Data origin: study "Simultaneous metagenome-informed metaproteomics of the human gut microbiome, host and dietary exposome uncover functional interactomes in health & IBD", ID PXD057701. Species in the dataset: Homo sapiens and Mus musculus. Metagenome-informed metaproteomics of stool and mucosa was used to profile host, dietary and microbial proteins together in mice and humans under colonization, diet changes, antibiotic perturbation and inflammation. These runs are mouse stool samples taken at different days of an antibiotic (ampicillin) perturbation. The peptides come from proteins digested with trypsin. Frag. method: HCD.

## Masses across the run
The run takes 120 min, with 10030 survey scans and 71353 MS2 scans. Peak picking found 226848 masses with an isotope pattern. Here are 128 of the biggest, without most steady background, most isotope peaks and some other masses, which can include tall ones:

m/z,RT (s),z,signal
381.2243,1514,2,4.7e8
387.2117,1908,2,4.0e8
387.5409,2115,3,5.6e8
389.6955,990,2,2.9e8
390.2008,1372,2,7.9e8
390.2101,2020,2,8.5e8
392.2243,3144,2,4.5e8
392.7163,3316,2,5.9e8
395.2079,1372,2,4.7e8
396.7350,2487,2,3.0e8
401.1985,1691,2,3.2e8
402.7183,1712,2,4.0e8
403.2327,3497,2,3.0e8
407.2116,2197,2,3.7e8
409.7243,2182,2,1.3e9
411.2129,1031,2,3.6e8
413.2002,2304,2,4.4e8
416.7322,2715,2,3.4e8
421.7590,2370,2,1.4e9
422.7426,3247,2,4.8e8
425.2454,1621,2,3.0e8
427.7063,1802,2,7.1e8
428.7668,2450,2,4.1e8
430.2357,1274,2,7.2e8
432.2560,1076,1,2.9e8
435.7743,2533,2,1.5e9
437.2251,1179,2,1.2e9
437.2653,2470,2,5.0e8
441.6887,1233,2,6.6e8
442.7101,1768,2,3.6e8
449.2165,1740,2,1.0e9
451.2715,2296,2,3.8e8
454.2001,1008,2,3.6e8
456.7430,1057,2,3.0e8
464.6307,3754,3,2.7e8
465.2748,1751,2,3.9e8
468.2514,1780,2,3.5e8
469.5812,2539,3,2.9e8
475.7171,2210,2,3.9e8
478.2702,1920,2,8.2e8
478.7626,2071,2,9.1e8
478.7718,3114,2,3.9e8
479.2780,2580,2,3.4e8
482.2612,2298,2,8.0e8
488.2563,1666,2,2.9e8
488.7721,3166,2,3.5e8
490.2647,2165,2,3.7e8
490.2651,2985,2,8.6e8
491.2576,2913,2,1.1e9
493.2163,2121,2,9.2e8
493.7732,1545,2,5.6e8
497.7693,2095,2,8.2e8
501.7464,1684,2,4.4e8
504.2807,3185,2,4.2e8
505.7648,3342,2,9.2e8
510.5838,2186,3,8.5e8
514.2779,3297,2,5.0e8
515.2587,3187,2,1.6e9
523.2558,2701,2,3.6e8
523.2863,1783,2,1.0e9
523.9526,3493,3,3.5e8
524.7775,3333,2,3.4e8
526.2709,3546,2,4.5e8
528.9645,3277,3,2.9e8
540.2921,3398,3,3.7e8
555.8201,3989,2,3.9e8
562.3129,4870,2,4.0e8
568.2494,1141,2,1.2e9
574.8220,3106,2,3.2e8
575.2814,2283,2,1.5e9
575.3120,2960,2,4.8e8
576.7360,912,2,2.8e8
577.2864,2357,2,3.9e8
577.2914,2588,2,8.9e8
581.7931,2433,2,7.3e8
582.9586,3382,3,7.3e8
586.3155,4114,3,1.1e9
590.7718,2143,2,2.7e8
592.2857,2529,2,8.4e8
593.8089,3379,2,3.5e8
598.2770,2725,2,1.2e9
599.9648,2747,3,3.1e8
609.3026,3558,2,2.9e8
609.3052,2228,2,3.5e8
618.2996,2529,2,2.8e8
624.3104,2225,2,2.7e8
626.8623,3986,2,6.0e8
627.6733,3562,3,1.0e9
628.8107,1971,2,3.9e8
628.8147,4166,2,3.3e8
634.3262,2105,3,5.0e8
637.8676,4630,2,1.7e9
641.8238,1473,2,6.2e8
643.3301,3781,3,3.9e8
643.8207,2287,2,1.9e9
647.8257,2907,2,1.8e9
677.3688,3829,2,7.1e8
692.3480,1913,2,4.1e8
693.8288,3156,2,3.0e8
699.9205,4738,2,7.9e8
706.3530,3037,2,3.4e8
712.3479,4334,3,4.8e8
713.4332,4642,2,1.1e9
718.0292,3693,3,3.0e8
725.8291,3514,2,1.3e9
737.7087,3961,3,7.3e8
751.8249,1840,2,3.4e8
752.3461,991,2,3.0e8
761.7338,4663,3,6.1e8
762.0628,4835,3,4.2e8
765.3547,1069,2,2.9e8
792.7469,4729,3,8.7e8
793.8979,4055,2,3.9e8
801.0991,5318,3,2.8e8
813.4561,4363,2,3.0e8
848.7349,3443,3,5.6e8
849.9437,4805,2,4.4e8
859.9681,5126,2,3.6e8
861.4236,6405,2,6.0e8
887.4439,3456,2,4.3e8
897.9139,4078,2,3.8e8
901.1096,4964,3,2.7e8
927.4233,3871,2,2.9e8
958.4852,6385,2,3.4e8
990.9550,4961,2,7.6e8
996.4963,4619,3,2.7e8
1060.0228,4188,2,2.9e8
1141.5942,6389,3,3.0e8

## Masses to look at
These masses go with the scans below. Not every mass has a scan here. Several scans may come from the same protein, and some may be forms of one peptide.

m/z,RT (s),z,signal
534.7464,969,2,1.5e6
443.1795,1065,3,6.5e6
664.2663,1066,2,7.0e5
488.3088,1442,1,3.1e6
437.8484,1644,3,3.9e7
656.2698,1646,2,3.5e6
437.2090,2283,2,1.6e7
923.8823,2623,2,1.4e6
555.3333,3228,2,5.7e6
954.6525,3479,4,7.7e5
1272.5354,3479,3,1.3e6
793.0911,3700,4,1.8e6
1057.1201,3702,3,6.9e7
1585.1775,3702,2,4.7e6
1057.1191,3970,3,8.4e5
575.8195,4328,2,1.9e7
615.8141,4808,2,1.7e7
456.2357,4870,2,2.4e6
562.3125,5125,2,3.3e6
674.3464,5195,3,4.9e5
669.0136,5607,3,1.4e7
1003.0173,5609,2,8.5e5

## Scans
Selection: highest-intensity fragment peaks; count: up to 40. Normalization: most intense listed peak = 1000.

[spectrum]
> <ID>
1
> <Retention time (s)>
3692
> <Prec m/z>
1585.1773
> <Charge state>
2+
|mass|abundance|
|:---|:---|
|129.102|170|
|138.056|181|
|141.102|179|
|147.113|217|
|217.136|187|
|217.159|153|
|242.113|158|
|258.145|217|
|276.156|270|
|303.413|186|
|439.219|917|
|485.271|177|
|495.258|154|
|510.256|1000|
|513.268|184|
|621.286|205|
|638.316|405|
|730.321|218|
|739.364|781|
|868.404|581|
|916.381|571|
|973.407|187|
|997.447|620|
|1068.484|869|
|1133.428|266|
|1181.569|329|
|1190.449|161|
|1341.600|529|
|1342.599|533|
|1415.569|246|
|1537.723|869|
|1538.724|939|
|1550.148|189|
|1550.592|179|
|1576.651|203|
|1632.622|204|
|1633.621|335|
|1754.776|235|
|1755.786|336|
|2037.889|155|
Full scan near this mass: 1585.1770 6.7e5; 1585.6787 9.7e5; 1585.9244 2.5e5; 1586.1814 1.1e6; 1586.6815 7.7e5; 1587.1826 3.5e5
Peaks accounted for: y1+ +K (147.113), y2+ +E (276.156), y3+ +Y (439.219), y4+ +A (510.256), y5+ +Q (638.316), y6+ +T (739.364), y7+ +E (868.404), y8+ +E (997.447), y9+ +A (1068.484), y10+ +L (1181.569), y11+ +C[+57.0215] (1341.600), y13+ +PV (1537.723), y15+ +GC[+57.0215] (1754.776), b6+ (513.268), b8+ +GC[+57.0215] (730.321), b10+ +GE (916.381), b11+ +G (973.407), b12+ +C[+57.0215] (1133.428), b13+ +G (1190.449), b15+ +PQ (1415.569), b17+ +GC[+57.0215] (1632.622), y1-H2O+ (129.102), y2-H2O+ (258.145), y5-NH3+ (621.286), b6-H2O+ (495.258), a2+ (141.102), a6+ (485.271), precursor-NH3++ (1576.651), int. PGS (242.113), y11+ 13C (1342.599), y13+ 13C (1538.724), b17+ 13C (1633.621), y15+ 13C (1755.786)
Best hit: APGSSLGC[+57.0215]GEGC[+57.0215]GPQGC[+57.0215]PVC[+57.0215]LAEETQAYEK 99%
From: Mucin-2 (Fcgbp, E9Q9C6, Mus musculus)

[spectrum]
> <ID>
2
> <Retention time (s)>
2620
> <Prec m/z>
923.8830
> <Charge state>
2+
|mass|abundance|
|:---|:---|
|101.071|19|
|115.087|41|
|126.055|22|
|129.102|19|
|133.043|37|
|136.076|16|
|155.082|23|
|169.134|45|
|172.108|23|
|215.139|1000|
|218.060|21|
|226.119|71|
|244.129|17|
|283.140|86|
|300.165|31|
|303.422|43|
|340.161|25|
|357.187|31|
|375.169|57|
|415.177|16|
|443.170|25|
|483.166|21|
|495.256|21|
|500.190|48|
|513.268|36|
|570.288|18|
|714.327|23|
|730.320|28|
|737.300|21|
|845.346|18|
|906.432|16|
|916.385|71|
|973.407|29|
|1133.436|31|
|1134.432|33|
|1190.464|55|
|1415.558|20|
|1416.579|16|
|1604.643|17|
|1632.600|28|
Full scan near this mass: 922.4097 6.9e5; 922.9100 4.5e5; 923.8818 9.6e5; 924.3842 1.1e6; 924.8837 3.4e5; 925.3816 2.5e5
Against scan 1, this peptide measures about 1322.59 Da lighter. The peaks in common include that scan's b6+, b8+, b10+, b11+, b12+, b13+ and b15+. Shifted by that mass: that scan's y13+ to 215.139 (y2+ here).
Peaks accounted for: y2+ +PV (215.139), y3+ +C[+57.0215] (375.169), y7+ (714.327), b3+ +APG (226.119), b6+ +SSL (513.268), b7+ +G (570.288), b8+ +C[+57.0215] (730.320), b10+ +GE (916.385), b11+ +G (973.407), b12+ +C[+57.0215] (1133.436), b13+ +G (1190.464), b15+ +PQ (1415.558), b6-H2O+ (495.256), int. PG (155.082), int. GC[+57.0215] (218.060), int. GPQ (283.140), int. GPQG (340.161), int. C[+57.0215]GPQ (443.170), immonium Q (101.071), immonium C(cam) (133.043), b12+ 13C (1134.432)
Best hit: APGSSLGC[+57.0215]GEGC[+57.0215]GPQGC[+57.0215]PV 99%
From: Mucin-2 (Fcgbp, E9Q9C6, Mus musculus)

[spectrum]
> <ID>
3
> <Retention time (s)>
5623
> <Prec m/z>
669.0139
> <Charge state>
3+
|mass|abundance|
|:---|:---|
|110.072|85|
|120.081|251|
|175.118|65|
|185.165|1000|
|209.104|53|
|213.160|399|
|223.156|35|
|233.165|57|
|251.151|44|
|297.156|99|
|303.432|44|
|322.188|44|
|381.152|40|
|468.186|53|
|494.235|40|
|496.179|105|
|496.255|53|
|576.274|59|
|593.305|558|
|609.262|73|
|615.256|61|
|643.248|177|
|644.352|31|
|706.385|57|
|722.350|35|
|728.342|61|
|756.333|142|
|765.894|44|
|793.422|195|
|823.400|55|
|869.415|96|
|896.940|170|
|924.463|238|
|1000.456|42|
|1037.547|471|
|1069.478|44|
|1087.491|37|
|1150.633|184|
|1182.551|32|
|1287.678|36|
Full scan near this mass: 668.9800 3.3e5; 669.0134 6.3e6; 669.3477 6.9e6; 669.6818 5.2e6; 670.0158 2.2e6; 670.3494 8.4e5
Peaks accounted for: y1+ +R (175.118), y2+ +F (322.188), y4+ +SS (496.255), y5+ +P (593.305), y5++ (297.156), y6+ +I (706.385), y7+ +S (793.422), y8+ +M (924.463), y9+ +L (1037.547), y10+ +I (1150.633), y11+ +H (1287.678), y11++ (644.352), y14++ +GDA (765.894), y15++ +D (823.400), y16++ +F (896.940), b2+ +VL (213.160), y5-NH3+ (576.274), a2+ (185.165), int. AH (209.104), int. HI-CO (223.156), int. HI (251.151), int. GDAH (381.152), immonium H (110.072), immonium F (120.081)
Best hit: VLFDGDAHILMSIPSSFR 99%
From: Mucin-2 (Fcgbp, E9Q9C6, Mus musculus)

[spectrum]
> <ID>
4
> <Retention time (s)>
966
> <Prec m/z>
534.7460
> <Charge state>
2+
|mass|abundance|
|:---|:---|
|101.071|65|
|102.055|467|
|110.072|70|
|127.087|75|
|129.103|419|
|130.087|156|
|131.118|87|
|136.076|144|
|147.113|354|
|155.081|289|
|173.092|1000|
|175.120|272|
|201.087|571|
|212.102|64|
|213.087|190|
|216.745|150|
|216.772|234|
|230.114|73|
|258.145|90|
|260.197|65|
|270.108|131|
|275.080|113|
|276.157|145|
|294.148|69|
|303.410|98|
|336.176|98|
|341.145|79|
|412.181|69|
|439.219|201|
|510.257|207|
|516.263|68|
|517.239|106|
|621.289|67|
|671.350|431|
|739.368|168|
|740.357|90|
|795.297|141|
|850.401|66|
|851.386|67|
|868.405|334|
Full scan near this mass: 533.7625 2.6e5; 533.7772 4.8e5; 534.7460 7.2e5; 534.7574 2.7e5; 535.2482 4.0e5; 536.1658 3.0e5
Against scan 1, the neutral mass is about 2100.86 Da lighter. Shared peaks include scan 1's y1+, y2+, y3+, y4+, y6+ and y7+.
Peaks accounted for: y1+ +K (147.113), y2+ +E (276.157), y3+ +Y (439.219), y4+ +A (510.257), y6+ +TQ (739.368), y7+ +E (868.405), b2+ +AE (201.087), y1-H2O+ (129.103), y1-NH3+ (130.087), y2-H2O+ (258.145), y5-NH3+ (621.289), y7-H2O+ (850.401), y7-NH3+ (851.386), a2+ (173.092), int. TQ-H2O (212.102), int. TQ (230.114), immonium Q (101.071), immonium E (102.055), immonium Y (136.076)
Best hit: AEETQAYEK 99%
From: Mucin-2 (Fcgbp, E9Q9C6, Mus musculus)

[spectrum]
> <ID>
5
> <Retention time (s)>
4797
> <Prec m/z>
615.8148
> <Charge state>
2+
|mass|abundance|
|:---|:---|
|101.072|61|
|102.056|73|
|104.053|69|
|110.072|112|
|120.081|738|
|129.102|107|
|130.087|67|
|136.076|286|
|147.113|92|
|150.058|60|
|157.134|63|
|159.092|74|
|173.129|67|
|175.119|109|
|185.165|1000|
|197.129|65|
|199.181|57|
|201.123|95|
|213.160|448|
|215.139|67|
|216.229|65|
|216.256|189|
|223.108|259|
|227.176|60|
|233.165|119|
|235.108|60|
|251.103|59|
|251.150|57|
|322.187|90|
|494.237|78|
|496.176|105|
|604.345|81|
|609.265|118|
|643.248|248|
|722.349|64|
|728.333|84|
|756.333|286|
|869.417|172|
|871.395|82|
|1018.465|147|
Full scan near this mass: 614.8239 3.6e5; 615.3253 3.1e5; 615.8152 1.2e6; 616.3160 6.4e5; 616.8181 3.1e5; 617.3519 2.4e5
Peaks accounted for: y1+ +M (150.058), y8+ (871.395), y9+ +F (1018.465), b2+ +VL (213.160), a2+ (185.165), int. IL-CO (199.181), int. IL (227.176), int. HI (251.150), int. AHI (322.187), immonium M (104.053), immonium H (110.072), immonium F (120.081)
Best hit: VLFDGDAHILM 60% / other 40%
From: Mucin-2 (Fcgbp, E9Q9C6, Mus musculus), if the peptide is right

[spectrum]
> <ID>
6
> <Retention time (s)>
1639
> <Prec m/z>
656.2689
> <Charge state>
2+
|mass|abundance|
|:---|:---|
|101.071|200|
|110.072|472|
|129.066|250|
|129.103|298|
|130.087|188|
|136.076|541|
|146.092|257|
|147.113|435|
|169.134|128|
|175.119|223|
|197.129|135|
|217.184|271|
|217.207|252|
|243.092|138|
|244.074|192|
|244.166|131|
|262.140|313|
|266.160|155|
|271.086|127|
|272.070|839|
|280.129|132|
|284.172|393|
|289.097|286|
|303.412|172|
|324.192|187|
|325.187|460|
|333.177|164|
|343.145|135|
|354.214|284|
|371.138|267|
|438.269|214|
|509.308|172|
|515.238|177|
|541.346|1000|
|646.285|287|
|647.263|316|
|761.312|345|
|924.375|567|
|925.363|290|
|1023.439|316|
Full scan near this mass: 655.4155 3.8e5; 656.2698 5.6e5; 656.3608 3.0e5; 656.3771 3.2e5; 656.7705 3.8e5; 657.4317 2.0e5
Peaks accounted for: y1+ +K (147.113), y2+ +H (284.172), y4+ +C[+57.0215]A (515.238), y5+ +M (646.285), y6+ +D (761.312), y7+ +Y (924.375), y8+ +V (1023.439), b2+ +QC[+57.0215] (289.097), y1-H2O+ (129.103), y1-NH3+ (130.087), y2-H2O+ (266.160), b2-H2O+ (271.086), b2-NH3+ (272.070), b3-NH3+ (371.138), a1+ (101.071), precursor-H2O++ (647.263), immonium H (110.072), immonium Y (136.076)
Best hit: QC[+57.0215]VYDMC[+57.0215]AHK 99%
From: Mucin-2 (Fcgbp, E9Q9C6, Mus musculus)

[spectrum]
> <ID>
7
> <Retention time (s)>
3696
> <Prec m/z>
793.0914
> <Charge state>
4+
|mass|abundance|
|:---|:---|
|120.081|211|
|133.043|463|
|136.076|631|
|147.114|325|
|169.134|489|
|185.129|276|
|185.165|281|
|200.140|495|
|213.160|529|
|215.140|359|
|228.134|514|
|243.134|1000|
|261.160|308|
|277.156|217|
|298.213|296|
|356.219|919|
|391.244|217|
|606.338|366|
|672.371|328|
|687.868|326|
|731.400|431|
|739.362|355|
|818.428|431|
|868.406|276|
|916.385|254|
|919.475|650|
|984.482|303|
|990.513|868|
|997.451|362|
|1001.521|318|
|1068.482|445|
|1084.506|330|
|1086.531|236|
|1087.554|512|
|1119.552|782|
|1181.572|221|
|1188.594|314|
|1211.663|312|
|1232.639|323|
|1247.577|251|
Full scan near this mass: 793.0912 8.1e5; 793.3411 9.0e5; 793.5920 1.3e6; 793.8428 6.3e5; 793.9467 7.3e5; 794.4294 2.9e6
Same neutral mass as scan 1, in a different charge state and at about the same time. Shared peaks include that scan's b10+, y1+, y6+, y7+, y8+, y9+ and y10+.
Peaks accounted for: y1+ +K (147.114), y6+ (739.362), y7+ +E (868.406), y8+ +E (997.451), y9+ +A (1068.482), y10+ +L (1181.572), b10+ (916.385), immonium C(cam) (133.043), immonium Y (136.076)
Best hit: APGSSLGC[+57.0215]GEGC[+57.0215]GPQGC[+57.0215]PVC[+57.0215]LAEETQAYEK 60% / other 40%
From: Mucin-2 (Fcgbp, E9Q9C6, Mus musculus), if the peptide is right

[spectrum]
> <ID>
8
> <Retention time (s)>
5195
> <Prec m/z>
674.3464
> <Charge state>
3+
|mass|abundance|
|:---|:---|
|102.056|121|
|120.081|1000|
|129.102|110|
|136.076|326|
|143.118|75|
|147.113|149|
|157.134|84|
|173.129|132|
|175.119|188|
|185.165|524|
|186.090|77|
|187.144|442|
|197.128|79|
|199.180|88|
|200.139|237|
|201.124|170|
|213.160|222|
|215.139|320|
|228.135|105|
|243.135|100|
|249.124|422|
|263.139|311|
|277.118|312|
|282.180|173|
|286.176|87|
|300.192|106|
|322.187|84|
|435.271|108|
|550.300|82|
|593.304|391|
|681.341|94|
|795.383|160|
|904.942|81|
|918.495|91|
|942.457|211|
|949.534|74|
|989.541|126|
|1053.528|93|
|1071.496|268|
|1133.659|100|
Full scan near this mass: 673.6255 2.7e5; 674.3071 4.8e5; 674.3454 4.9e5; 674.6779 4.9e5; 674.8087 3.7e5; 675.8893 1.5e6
Against scan 3, the neutral mass is about 16.00 Da heavier. Shared peaks include that scan's b2+, y1+, y2+ and y5+. Shifted by that mass, divided by the ion's charge: that scan's y9+ to 1053.528, y16++ to 904.942.
Peaks accounted for: y1+ +R (175.119), y2+ +F (322.187), y5+ +PSS (593.304), y9+ (1053.528), y16++ (904.942), b2+ +VL (213.160), y9-CH4SO+ (989.541), a2+ (185.165), int. AHIL (435.271), immonium F (120.081)
Best hit: VLFDGDAHILM[+15.9949]SIPSSFR 90%
From: Mucin-2 (Fcgbp, E9Q9C6, Mus musculus)

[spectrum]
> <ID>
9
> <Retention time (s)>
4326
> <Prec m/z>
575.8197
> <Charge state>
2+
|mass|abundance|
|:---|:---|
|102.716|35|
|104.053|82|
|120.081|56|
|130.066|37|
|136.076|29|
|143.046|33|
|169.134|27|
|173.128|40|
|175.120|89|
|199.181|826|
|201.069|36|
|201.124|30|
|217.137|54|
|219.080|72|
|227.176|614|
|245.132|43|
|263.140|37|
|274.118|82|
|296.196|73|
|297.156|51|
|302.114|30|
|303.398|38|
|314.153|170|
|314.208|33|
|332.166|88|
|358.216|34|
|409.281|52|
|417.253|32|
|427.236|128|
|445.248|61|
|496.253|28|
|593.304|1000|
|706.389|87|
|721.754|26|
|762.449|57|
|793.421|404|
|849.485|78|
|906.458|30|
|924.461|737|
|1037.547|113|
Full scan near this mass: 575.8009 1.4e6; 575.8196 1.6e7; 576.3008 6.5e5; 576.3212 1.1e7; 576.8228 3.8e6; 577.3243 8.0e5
Compared with scan 3, the neutral mass is about 854.40 Da lighter. Recurring here: that scan's y1+, y4+, y5+, y5++, y6+, y7+, y8+ and y9+.
Peaks accounted for: y1+ +R (175.120), y4+ +SSF (496.253), y5+ +P (593.304), y5++ (297.156), y6+ +I (706.389), y7+ +S (793.421), y8+ +M (924.461), y9+ +L (1037.547), b2+ +IL (227.176), b3+ +M (358.216), b4+ +S (445.248), y8-H2O+ (906.458), b4-H2O+ (427.236), a2+ (199.181), a4+ (417.253), int. SI-CO (173.128), int. MS-H2O (201.069), int. SI (201.124), int. LM-CO (217.137), int. MS (219.080), int. LM (245.132), int. LMS-H2O (314.153), int. LMS (332.166), immonium M (104.053), immonium F (120.081)
Best hit: ILMSIPSSFR 99%
From: Mucin-2 (Fcgbp, E9Q9C6, Mus musculus)

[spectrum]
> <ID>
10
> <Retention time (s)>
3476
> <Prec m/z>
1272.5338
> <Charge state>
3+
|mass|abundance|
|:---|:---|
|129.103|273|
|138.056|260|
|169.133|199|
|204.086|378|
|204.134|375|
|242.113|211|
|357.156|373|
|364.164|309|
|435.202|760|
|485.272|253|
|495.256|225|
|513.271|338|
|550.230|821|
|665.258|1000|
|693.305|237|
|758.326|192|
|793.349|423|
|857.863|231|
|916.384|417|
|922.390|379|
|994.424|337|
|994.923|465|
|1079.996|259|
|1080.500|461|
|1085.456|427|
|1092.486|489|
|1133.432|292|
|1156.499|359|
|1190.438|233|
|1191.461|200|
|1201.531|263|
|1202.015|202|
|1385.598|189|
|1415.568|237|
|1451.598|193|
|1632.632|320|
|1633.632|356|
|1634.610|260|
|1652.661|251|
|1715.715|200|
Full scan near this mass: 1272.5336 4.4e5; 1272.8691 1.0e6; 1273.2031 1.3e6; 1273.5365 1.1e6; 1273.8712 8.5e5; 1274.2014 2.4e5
Against scan 1, the neutral mass is about 646.24 Da heavier. Shared peaks include scan 1's b6+, b10+, b12+, b15+ and b17+. Moved by the same mass: scan 1's y1+ to 793.349 (y7+ here), y2+ to 922.390 (y8+ here), y3+ to 1085.456 (y9+ here), y4+ to 1156.499 (y10+ here), y6+ to 1385.598 (y12+ here).
Peaks accounted for: y2+ +GK (204.134), y3+ +C[+57.0215] (364.164), y4+ +A (435.202), y5+ +D (550.230), y6+ +N[+0.9840] (665.258), y7+ +K (793.349), y8+ +E (922.390), y9+ +Y (1085.456), y10+ +A (1156.499), y12+ +TQ (1385.598), y12++ (693.305), y15++ +AEE (857.863), y17++ +C[+57.0215]L (994.424), y19++ +PV (1092.486), b6+ (513.271), b10+ (916.384), b12+ +GC[+57.0215] (1133.432), b15+ +GPQ (1415.568), b17+ +GC[+57.0215] (1632.632), y1-H2O+ (129.103), b6-H2O+ (495.256), a6+ (485.272), int. PGS (242.113), y17++ 13C (994.923), b17+ 13C (1633.632)
Best hit: APGSSLGC[+57.0215]GEGC[+57.0215]GPQGC[+57.0215]PVC[+57.0215]LAEETQAYEKN[+0.9840]DAC[+57.0215]GK 98%
From: Mucin-2 (Fcgbp, E9Q9C6, Mus musculus)

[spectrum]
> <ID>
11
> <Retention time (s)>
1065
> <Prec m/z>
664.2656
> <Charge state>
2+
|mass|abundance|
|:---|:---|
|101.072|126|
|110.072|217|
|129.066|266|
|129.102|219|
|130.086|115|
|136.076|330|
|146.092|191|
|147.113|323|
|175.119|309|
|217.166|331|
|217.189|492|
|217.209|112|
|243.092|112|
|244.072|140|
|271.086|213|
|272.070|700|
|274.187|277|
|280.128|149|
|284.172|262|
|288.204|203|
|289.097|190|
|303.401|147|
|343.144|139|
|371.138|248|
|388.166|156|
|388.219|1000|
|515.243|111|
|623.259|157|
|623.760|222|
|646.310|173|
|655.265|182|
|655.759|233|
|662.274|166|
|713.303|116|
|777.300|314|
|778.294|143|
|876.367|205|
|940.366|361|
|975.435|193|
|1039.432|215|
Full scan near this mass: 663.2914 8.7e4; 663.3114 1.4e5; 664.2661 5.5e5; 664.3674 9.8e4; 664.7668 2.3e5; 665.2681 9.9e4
Against scan 6, this peptide measures about 15.99 Da heavier. Shared peaks include scan 6's b2+, y1+, y2+ and y4+. Moved by the same mass: scan 6's y5+ to 662.274, y6+ to 777.300, y7+ to 940.366, y8+ to 1039.432.
Peaks accounted for: y1+ +K (147.113), y2+ +H (284.172), y4+ +C[+57.0215]A (515.243), y5+ +M[+15.9949] (662.274), y6+ +D (777.300), y7+ +Y (940.366), y8+ +V (1039.432), b2+ +QC[+57.0215] (289.097), b3+ +V (388.166), y1-H2O+ (129.102), y1-NH3+ (130.086), y6-CH4SO+ (713.303), y7-CH4SO+ (876.367), y8-CH4SO+ (975.435), b2-H2O+ (271.086), b2-NH3+ (272.070), b3-NH3+ (371.138), a1+ (101.072), precursor-H2O++ (655.265), precursor-NH3++ (655.759), immonium H (110.072), immonium Y (136.076)
Best hit: QC[+57.0215]VYDM[+15.9949]C[+57.0215]AHK 99%
From: Mucin-2 (Fcgbp, E9Q9C6, Mus musculus)

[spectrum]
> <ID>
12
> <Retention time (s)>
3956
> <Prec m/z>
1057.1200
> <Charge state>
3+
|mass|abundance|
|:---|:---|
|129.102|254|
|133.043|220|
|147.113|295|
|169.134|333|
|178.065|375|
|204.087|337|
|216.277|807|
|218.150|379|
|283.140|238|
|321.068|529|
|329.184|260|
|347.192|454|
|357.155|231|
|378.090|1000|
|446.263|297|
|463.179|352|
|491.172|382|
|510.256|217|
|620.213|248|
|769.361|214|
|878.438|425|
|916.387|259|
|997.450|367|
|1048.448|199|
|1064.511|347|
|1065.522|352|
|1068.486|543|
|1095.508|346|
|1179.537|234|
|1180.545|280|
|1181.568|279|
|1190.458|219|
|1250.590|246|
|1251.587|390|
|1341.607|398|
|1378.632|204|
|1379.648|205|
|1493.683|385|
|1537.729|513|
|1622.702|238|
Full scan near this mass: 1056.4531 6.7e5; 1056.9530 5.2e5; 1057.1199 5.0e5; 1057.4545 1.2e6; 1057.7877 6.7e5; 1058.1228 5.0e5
Same neutral mass as scan 1, in a different charge state, but 4 min later. Recurring here: that scan's b13+, y1+, y4+, y8+, y9+, y10+, y11+ and y13+.
Peaks accounted for: y1+ +K (147.113), y4+ +AYE (510.256), y8+ (997.450), y9+ +A (1068.486), y10+ +L (1181.568), y11+ +C[+57.0215] (1341.607), y13+ +PV (1537.729), y13++ (769.361), b10+ (916.387), b13+ +GC[+57.0215]G (1190.458), y1-H2O+ (129.102), int. GPQ (283.140), immonium C(cam) (133.043)
Best hit: APGSSLGC[+57.0215]GEGC[+57.0215]GPQGC[+57.0215]PVC[+57.0215]LAEETQAYEK 85% / other 15%
From: Mucin-2 (Fcgbp, E9Q9C6, Mus musculus)
Probable co-eluting peptide: C[+57.0215]C[+57.0215]GLENGAADWGNNFVEAK [z=2] - y2+ (218.150), b2+ (321.068), y3+ (347.192), b3+ (378.090), y4+ (446.263), b4+ (491.172), b5+ (620.213), y8+ (878.438), y9+ (1064.511), y10+ (1179.537), y11+ (1250.590), y13+ (1378.632)

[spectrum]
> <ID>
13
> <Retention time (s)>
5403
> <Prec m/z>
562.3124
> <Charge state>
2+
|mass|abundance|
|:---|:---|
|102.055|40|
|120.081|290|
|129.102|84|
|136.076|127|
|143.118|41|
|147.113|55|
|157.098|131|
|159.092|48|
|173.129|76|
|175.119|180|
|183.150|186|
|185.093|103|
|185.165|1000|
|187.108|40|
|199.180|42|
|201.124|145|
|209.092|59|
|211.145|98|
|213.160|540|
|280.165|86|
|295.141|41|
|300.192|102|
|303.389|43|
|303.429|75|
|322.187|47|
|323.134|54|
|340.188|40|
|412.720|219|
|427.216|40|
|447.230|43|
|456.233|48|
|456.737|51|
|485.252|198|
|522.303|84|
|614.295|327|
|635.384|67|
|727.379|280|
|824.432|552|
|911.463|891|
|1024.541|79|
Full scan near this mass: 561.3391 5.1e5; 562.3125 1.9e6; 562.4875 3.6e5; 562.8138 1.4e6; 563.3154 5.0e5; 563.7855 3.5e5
Peaks accounted for: y1+ +R (175.119), y2+ +F (322.187), y3+ +Y (485.252), y4+ +E (614.295), y5+ +L (727.379), y6+ +P (824.432), y6++ (412.720), y7+ +S (911.463), y7++ (456.233), y8+ +L (1024.541), b2+ +VL (213.160), b3+ +S (300.192), y7-H2O++ (447.230), a2+ (185.165), int. SP-CO (157.098), int. LS-CO (173.129), int. PL-CO (183.150), int. SP (185.093), int. LS (201.124), int. PL (211.145), int. PLE (340.188), int. SPLE (427.216), immonium E (102.055), immonium F (120.081), immonium Y (136.076), y7++ 13C (456.737)
Best hit: VLSPLEYFR 99%
From: Mucin-2 (Fcgbp, E9Q9C6, Mus musculus)

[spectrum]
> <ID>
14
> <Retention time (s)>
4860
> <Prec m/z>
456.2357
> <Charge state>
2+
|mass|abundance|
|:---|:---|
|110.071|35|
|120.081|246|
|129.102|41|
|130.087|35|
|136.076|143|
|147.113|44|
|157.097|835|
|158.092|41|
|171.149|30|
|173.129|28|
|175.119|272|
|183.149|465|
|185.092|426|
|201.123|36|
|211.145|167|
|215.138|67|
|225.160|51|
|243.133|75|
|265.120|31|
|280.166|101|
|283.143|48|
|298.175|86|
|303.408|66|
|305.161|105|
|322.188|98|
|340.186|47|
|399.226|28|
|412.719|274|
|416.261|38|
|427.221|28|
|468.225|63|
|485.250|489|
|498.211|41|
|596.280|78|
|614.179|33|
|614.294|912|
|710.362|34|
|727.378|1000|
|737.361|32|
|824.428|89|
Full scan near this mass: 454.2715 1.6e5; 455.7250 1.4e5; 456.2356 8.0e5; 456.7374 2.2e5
Compared with scan 13, the neutral mass is about 212.15 Da lighter. Recurring here: scan 13's y1+, y2+, y3+, y4+, y5+, y6+ and y6++.
Peaks accounted for: y1+ +R (175.119), y2+ +F (322.188), y3+ +Y (485.250), y4+ +E (614.294), y5+ +L (727.378), y6+ +P (824.428), y6++ (412.719), b2+ +SP (185.092), b3+ +L (298.175), b4+ +E (427.221), y1-NH3+ (158.092), y2-NH3+ (305.161), y3-NH3+ (468.225), y4-H2O+ (596.280), b3-H2O+ (280.166), a2+ (157.097), a4+ (399.226), int. PL-CO (183.149), int. PL (211.145), int. LE-CO (215.138), int. LE (243.133), int. PLE (340.186), immonium F (120.081), immonium Y (136.076)
Best hit: SPLEYFR 99%
From: Mucin-2 (Fcgbp, E9Q9C6, Mus musculus)

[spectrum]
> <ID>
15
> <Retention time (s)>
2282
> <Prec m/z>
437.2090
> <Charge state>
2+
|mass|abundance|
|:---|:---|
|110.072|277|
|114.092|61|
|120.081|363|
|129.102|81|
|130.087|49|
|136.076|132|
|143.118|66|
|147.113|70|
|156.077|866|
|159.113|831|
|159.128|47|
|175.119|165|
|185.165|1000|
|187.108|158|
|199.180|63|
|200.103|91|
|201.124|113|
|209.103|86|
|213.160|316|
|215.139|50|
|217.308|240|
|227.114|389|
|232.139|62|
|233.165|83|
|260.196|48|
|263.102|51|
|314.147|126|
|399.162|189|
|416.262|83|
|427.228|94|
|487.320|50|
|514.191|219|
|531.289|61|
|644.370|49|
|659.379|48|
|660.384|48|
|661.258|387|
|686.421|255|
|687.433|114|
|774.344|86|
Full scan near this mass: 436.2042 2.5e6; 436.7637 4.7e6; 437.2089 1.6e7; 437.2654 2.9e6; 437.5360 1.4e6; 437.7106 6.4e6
Peaks accounted for: y1+ +H (156.077), y2+ +A (227.114), y4+ +GD (399.162), y5+ +D (514.191), y6+ +F (661.258), y7+ +L (774.344), b2+ +VL (213.160), y2-H2O+ (209.103), a2+ (185.165), int. FD (263.102), immonium H (110.072), immonium F (120.081)
Best hit: VLFDGDAH 99%
From: Mucin-2 (Fcgbp, E9Q9C6, Mus musculus)

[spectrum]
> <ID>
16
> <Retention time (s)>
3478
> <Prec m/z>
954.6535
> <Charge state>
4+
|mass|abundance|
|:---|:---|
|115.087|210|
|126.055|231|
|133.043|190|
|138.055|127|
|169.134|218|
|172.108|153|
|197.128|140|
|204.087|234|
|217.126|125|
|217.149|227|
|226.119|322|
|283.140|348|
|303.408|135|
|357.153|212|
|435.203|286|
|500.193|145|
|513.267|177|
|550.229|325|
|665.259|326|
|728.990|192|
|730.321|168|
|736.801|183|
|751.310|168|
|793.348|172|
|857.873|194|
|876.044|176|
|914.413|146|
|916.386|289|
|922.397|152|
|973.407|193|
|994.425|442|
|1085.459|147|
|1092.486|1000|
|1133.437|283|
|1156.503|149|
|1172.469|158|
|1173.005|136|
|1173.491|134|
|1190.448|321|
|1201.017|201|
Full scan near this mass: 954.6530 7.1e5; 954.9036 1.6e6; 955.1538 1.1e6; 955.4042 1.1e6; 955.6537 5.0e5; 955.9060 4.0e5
Same neutral mass as scan 10, at another charge and at about the same time. Recurring here: scan 10's y6+, y7+, y8+, y9+, y10+, y15++, y17++ and y19++.
Peaks accounted for: y4+ (435.203), y5+ +D (550.229), y6+ +N[+0.9840] (665.259), y7+ +K (793.348), y8+ +E (922.397), y9+ +Y (1085.459), y10+ +A (1156.503), y15++ (857.873), y16++ +L (914.413), y17++ +C[+57.0215] (994.425), y19++ +PV (1092.486), y21++ +GC[+57.0215] (1201.017), y23+++ +PQ (876.044), b3+ +APG (226.119), b6+ +SSL (513.267), b8+ +GC[+57.0215] (730.321), b10+ +GE (916.386), b11+ +G (973.407), b12+ +C[+57.0215] (1133.437), int. PV-CO (169.134), int. PV (197.128), int. GPQ (283.140), immonium C(cam) (133.043)
Best hit: APGSSLGC[+57.0215]GEGC[+57.0215]GPQGC[+57.0215]PVC[+57.0215]LAEETQAYEKN[+0.9840]DAC[+57.0215]GK 98%
From: Mucin-2 (Fcgbp, E9Q9C6, Mus musculus)

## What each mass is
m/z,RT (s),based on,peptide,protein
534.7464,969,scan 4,AEETQAYEK,Fcgbp
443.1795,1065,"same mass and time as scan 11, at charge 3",QC[+57.0215]VYDM[+15.9949]C[+57.0215]AHK,Fcgbp
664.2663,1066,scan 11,QC[+57.0215]VYDM[+15.9949]C[+57.0215]AHK,Fcgbp
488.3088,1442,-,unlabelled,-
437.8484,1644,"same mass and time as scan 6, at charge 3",QC[+57.0215]VYDMC[+57.0215]AHK,Fcgbp
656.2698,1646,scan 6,QC[+57.0215]VYDMC[+57.0215]AHK,Fcgbp
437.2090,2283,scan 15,VLFDGDAH,Fcgbp
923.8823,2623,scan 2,APGSSLGC[+57.0215]GEGC[+57.0215]GPQGC[+57.0215]PV,Fcgbp
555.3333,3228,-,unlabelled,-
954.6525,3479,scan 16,APGSSLGC[+57.0215]GEGC[+57.0215]GPQGC[+57.0215]PVC[+57.0215]LAEETQAYEKN[+0.9840]DAC[+57.0215]GK,Fcgbp
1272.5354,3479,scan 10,APGSSLGC[+57.0215]GEGC[+57.0215]GPQGC[+57.0215]PVC[+57.0215]LAEETQAYEKN[+0.9840]DAC[+57.0215]GK,Fcgbp
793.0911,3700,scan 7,APGSSLGC[+57.0215]GEGC[+57.0215]GPQGC[+57.0215]PVC[+57.0215]LAEETQAYEK (uncertain),"Fcgbp, if the peptide is right"
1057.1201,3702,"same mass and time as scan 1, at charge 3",APGSSLGC[+57.0215]GEGC[+57.0215]GPQGC[+57.0215]PVC[+57.0215]LAEETQAYEK,Fcgbp
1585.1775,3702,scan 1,APGSSLGC[+57.0215]GEGC[+57.0215]GPQGC[+57.0215]PVC[+57.0215]LAEETQAYEK,Fcgbp
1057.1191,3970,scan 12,APGSSLGC[+57.0215]GEGC[+57.0215]GPQGC[+57.0215]PVC[+57.0215]LAEETQAYEK,Fcgbp
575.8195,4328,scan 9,ILMSIPSSFR,Fcgbp
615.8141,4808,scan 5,VLFDGDAHILM (uncertain),"Fcgbp, if the peptide is right"
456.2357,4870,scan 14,SPLEYFR,Fcgbp
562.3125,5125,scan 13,VLSPLEYFR,Fcgbp
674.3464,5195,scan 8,VLFDGDAHILM[+15.9949]SIPSSFR,Fcgbp
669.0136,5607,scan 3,VLFDGDAHILMSIPSSFR,Fcgbp
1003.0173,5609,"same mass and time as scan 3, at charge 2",VLFDGDAHILMSIPSSFR,Fcgbp

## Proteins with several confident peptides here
- Scans 1, 2, 3, 4, 6, 8, 9, 10, 11, 12, 13, 14, 15 and 16: 10 peptides of Mucin-2 (Fcgbp, E9Q9C6, Mus musculus). These scans cover residues 2140-2157, 2195-2230 and 2244-2262 of its 2583 residues. Scans 5 and 7 may belong here too.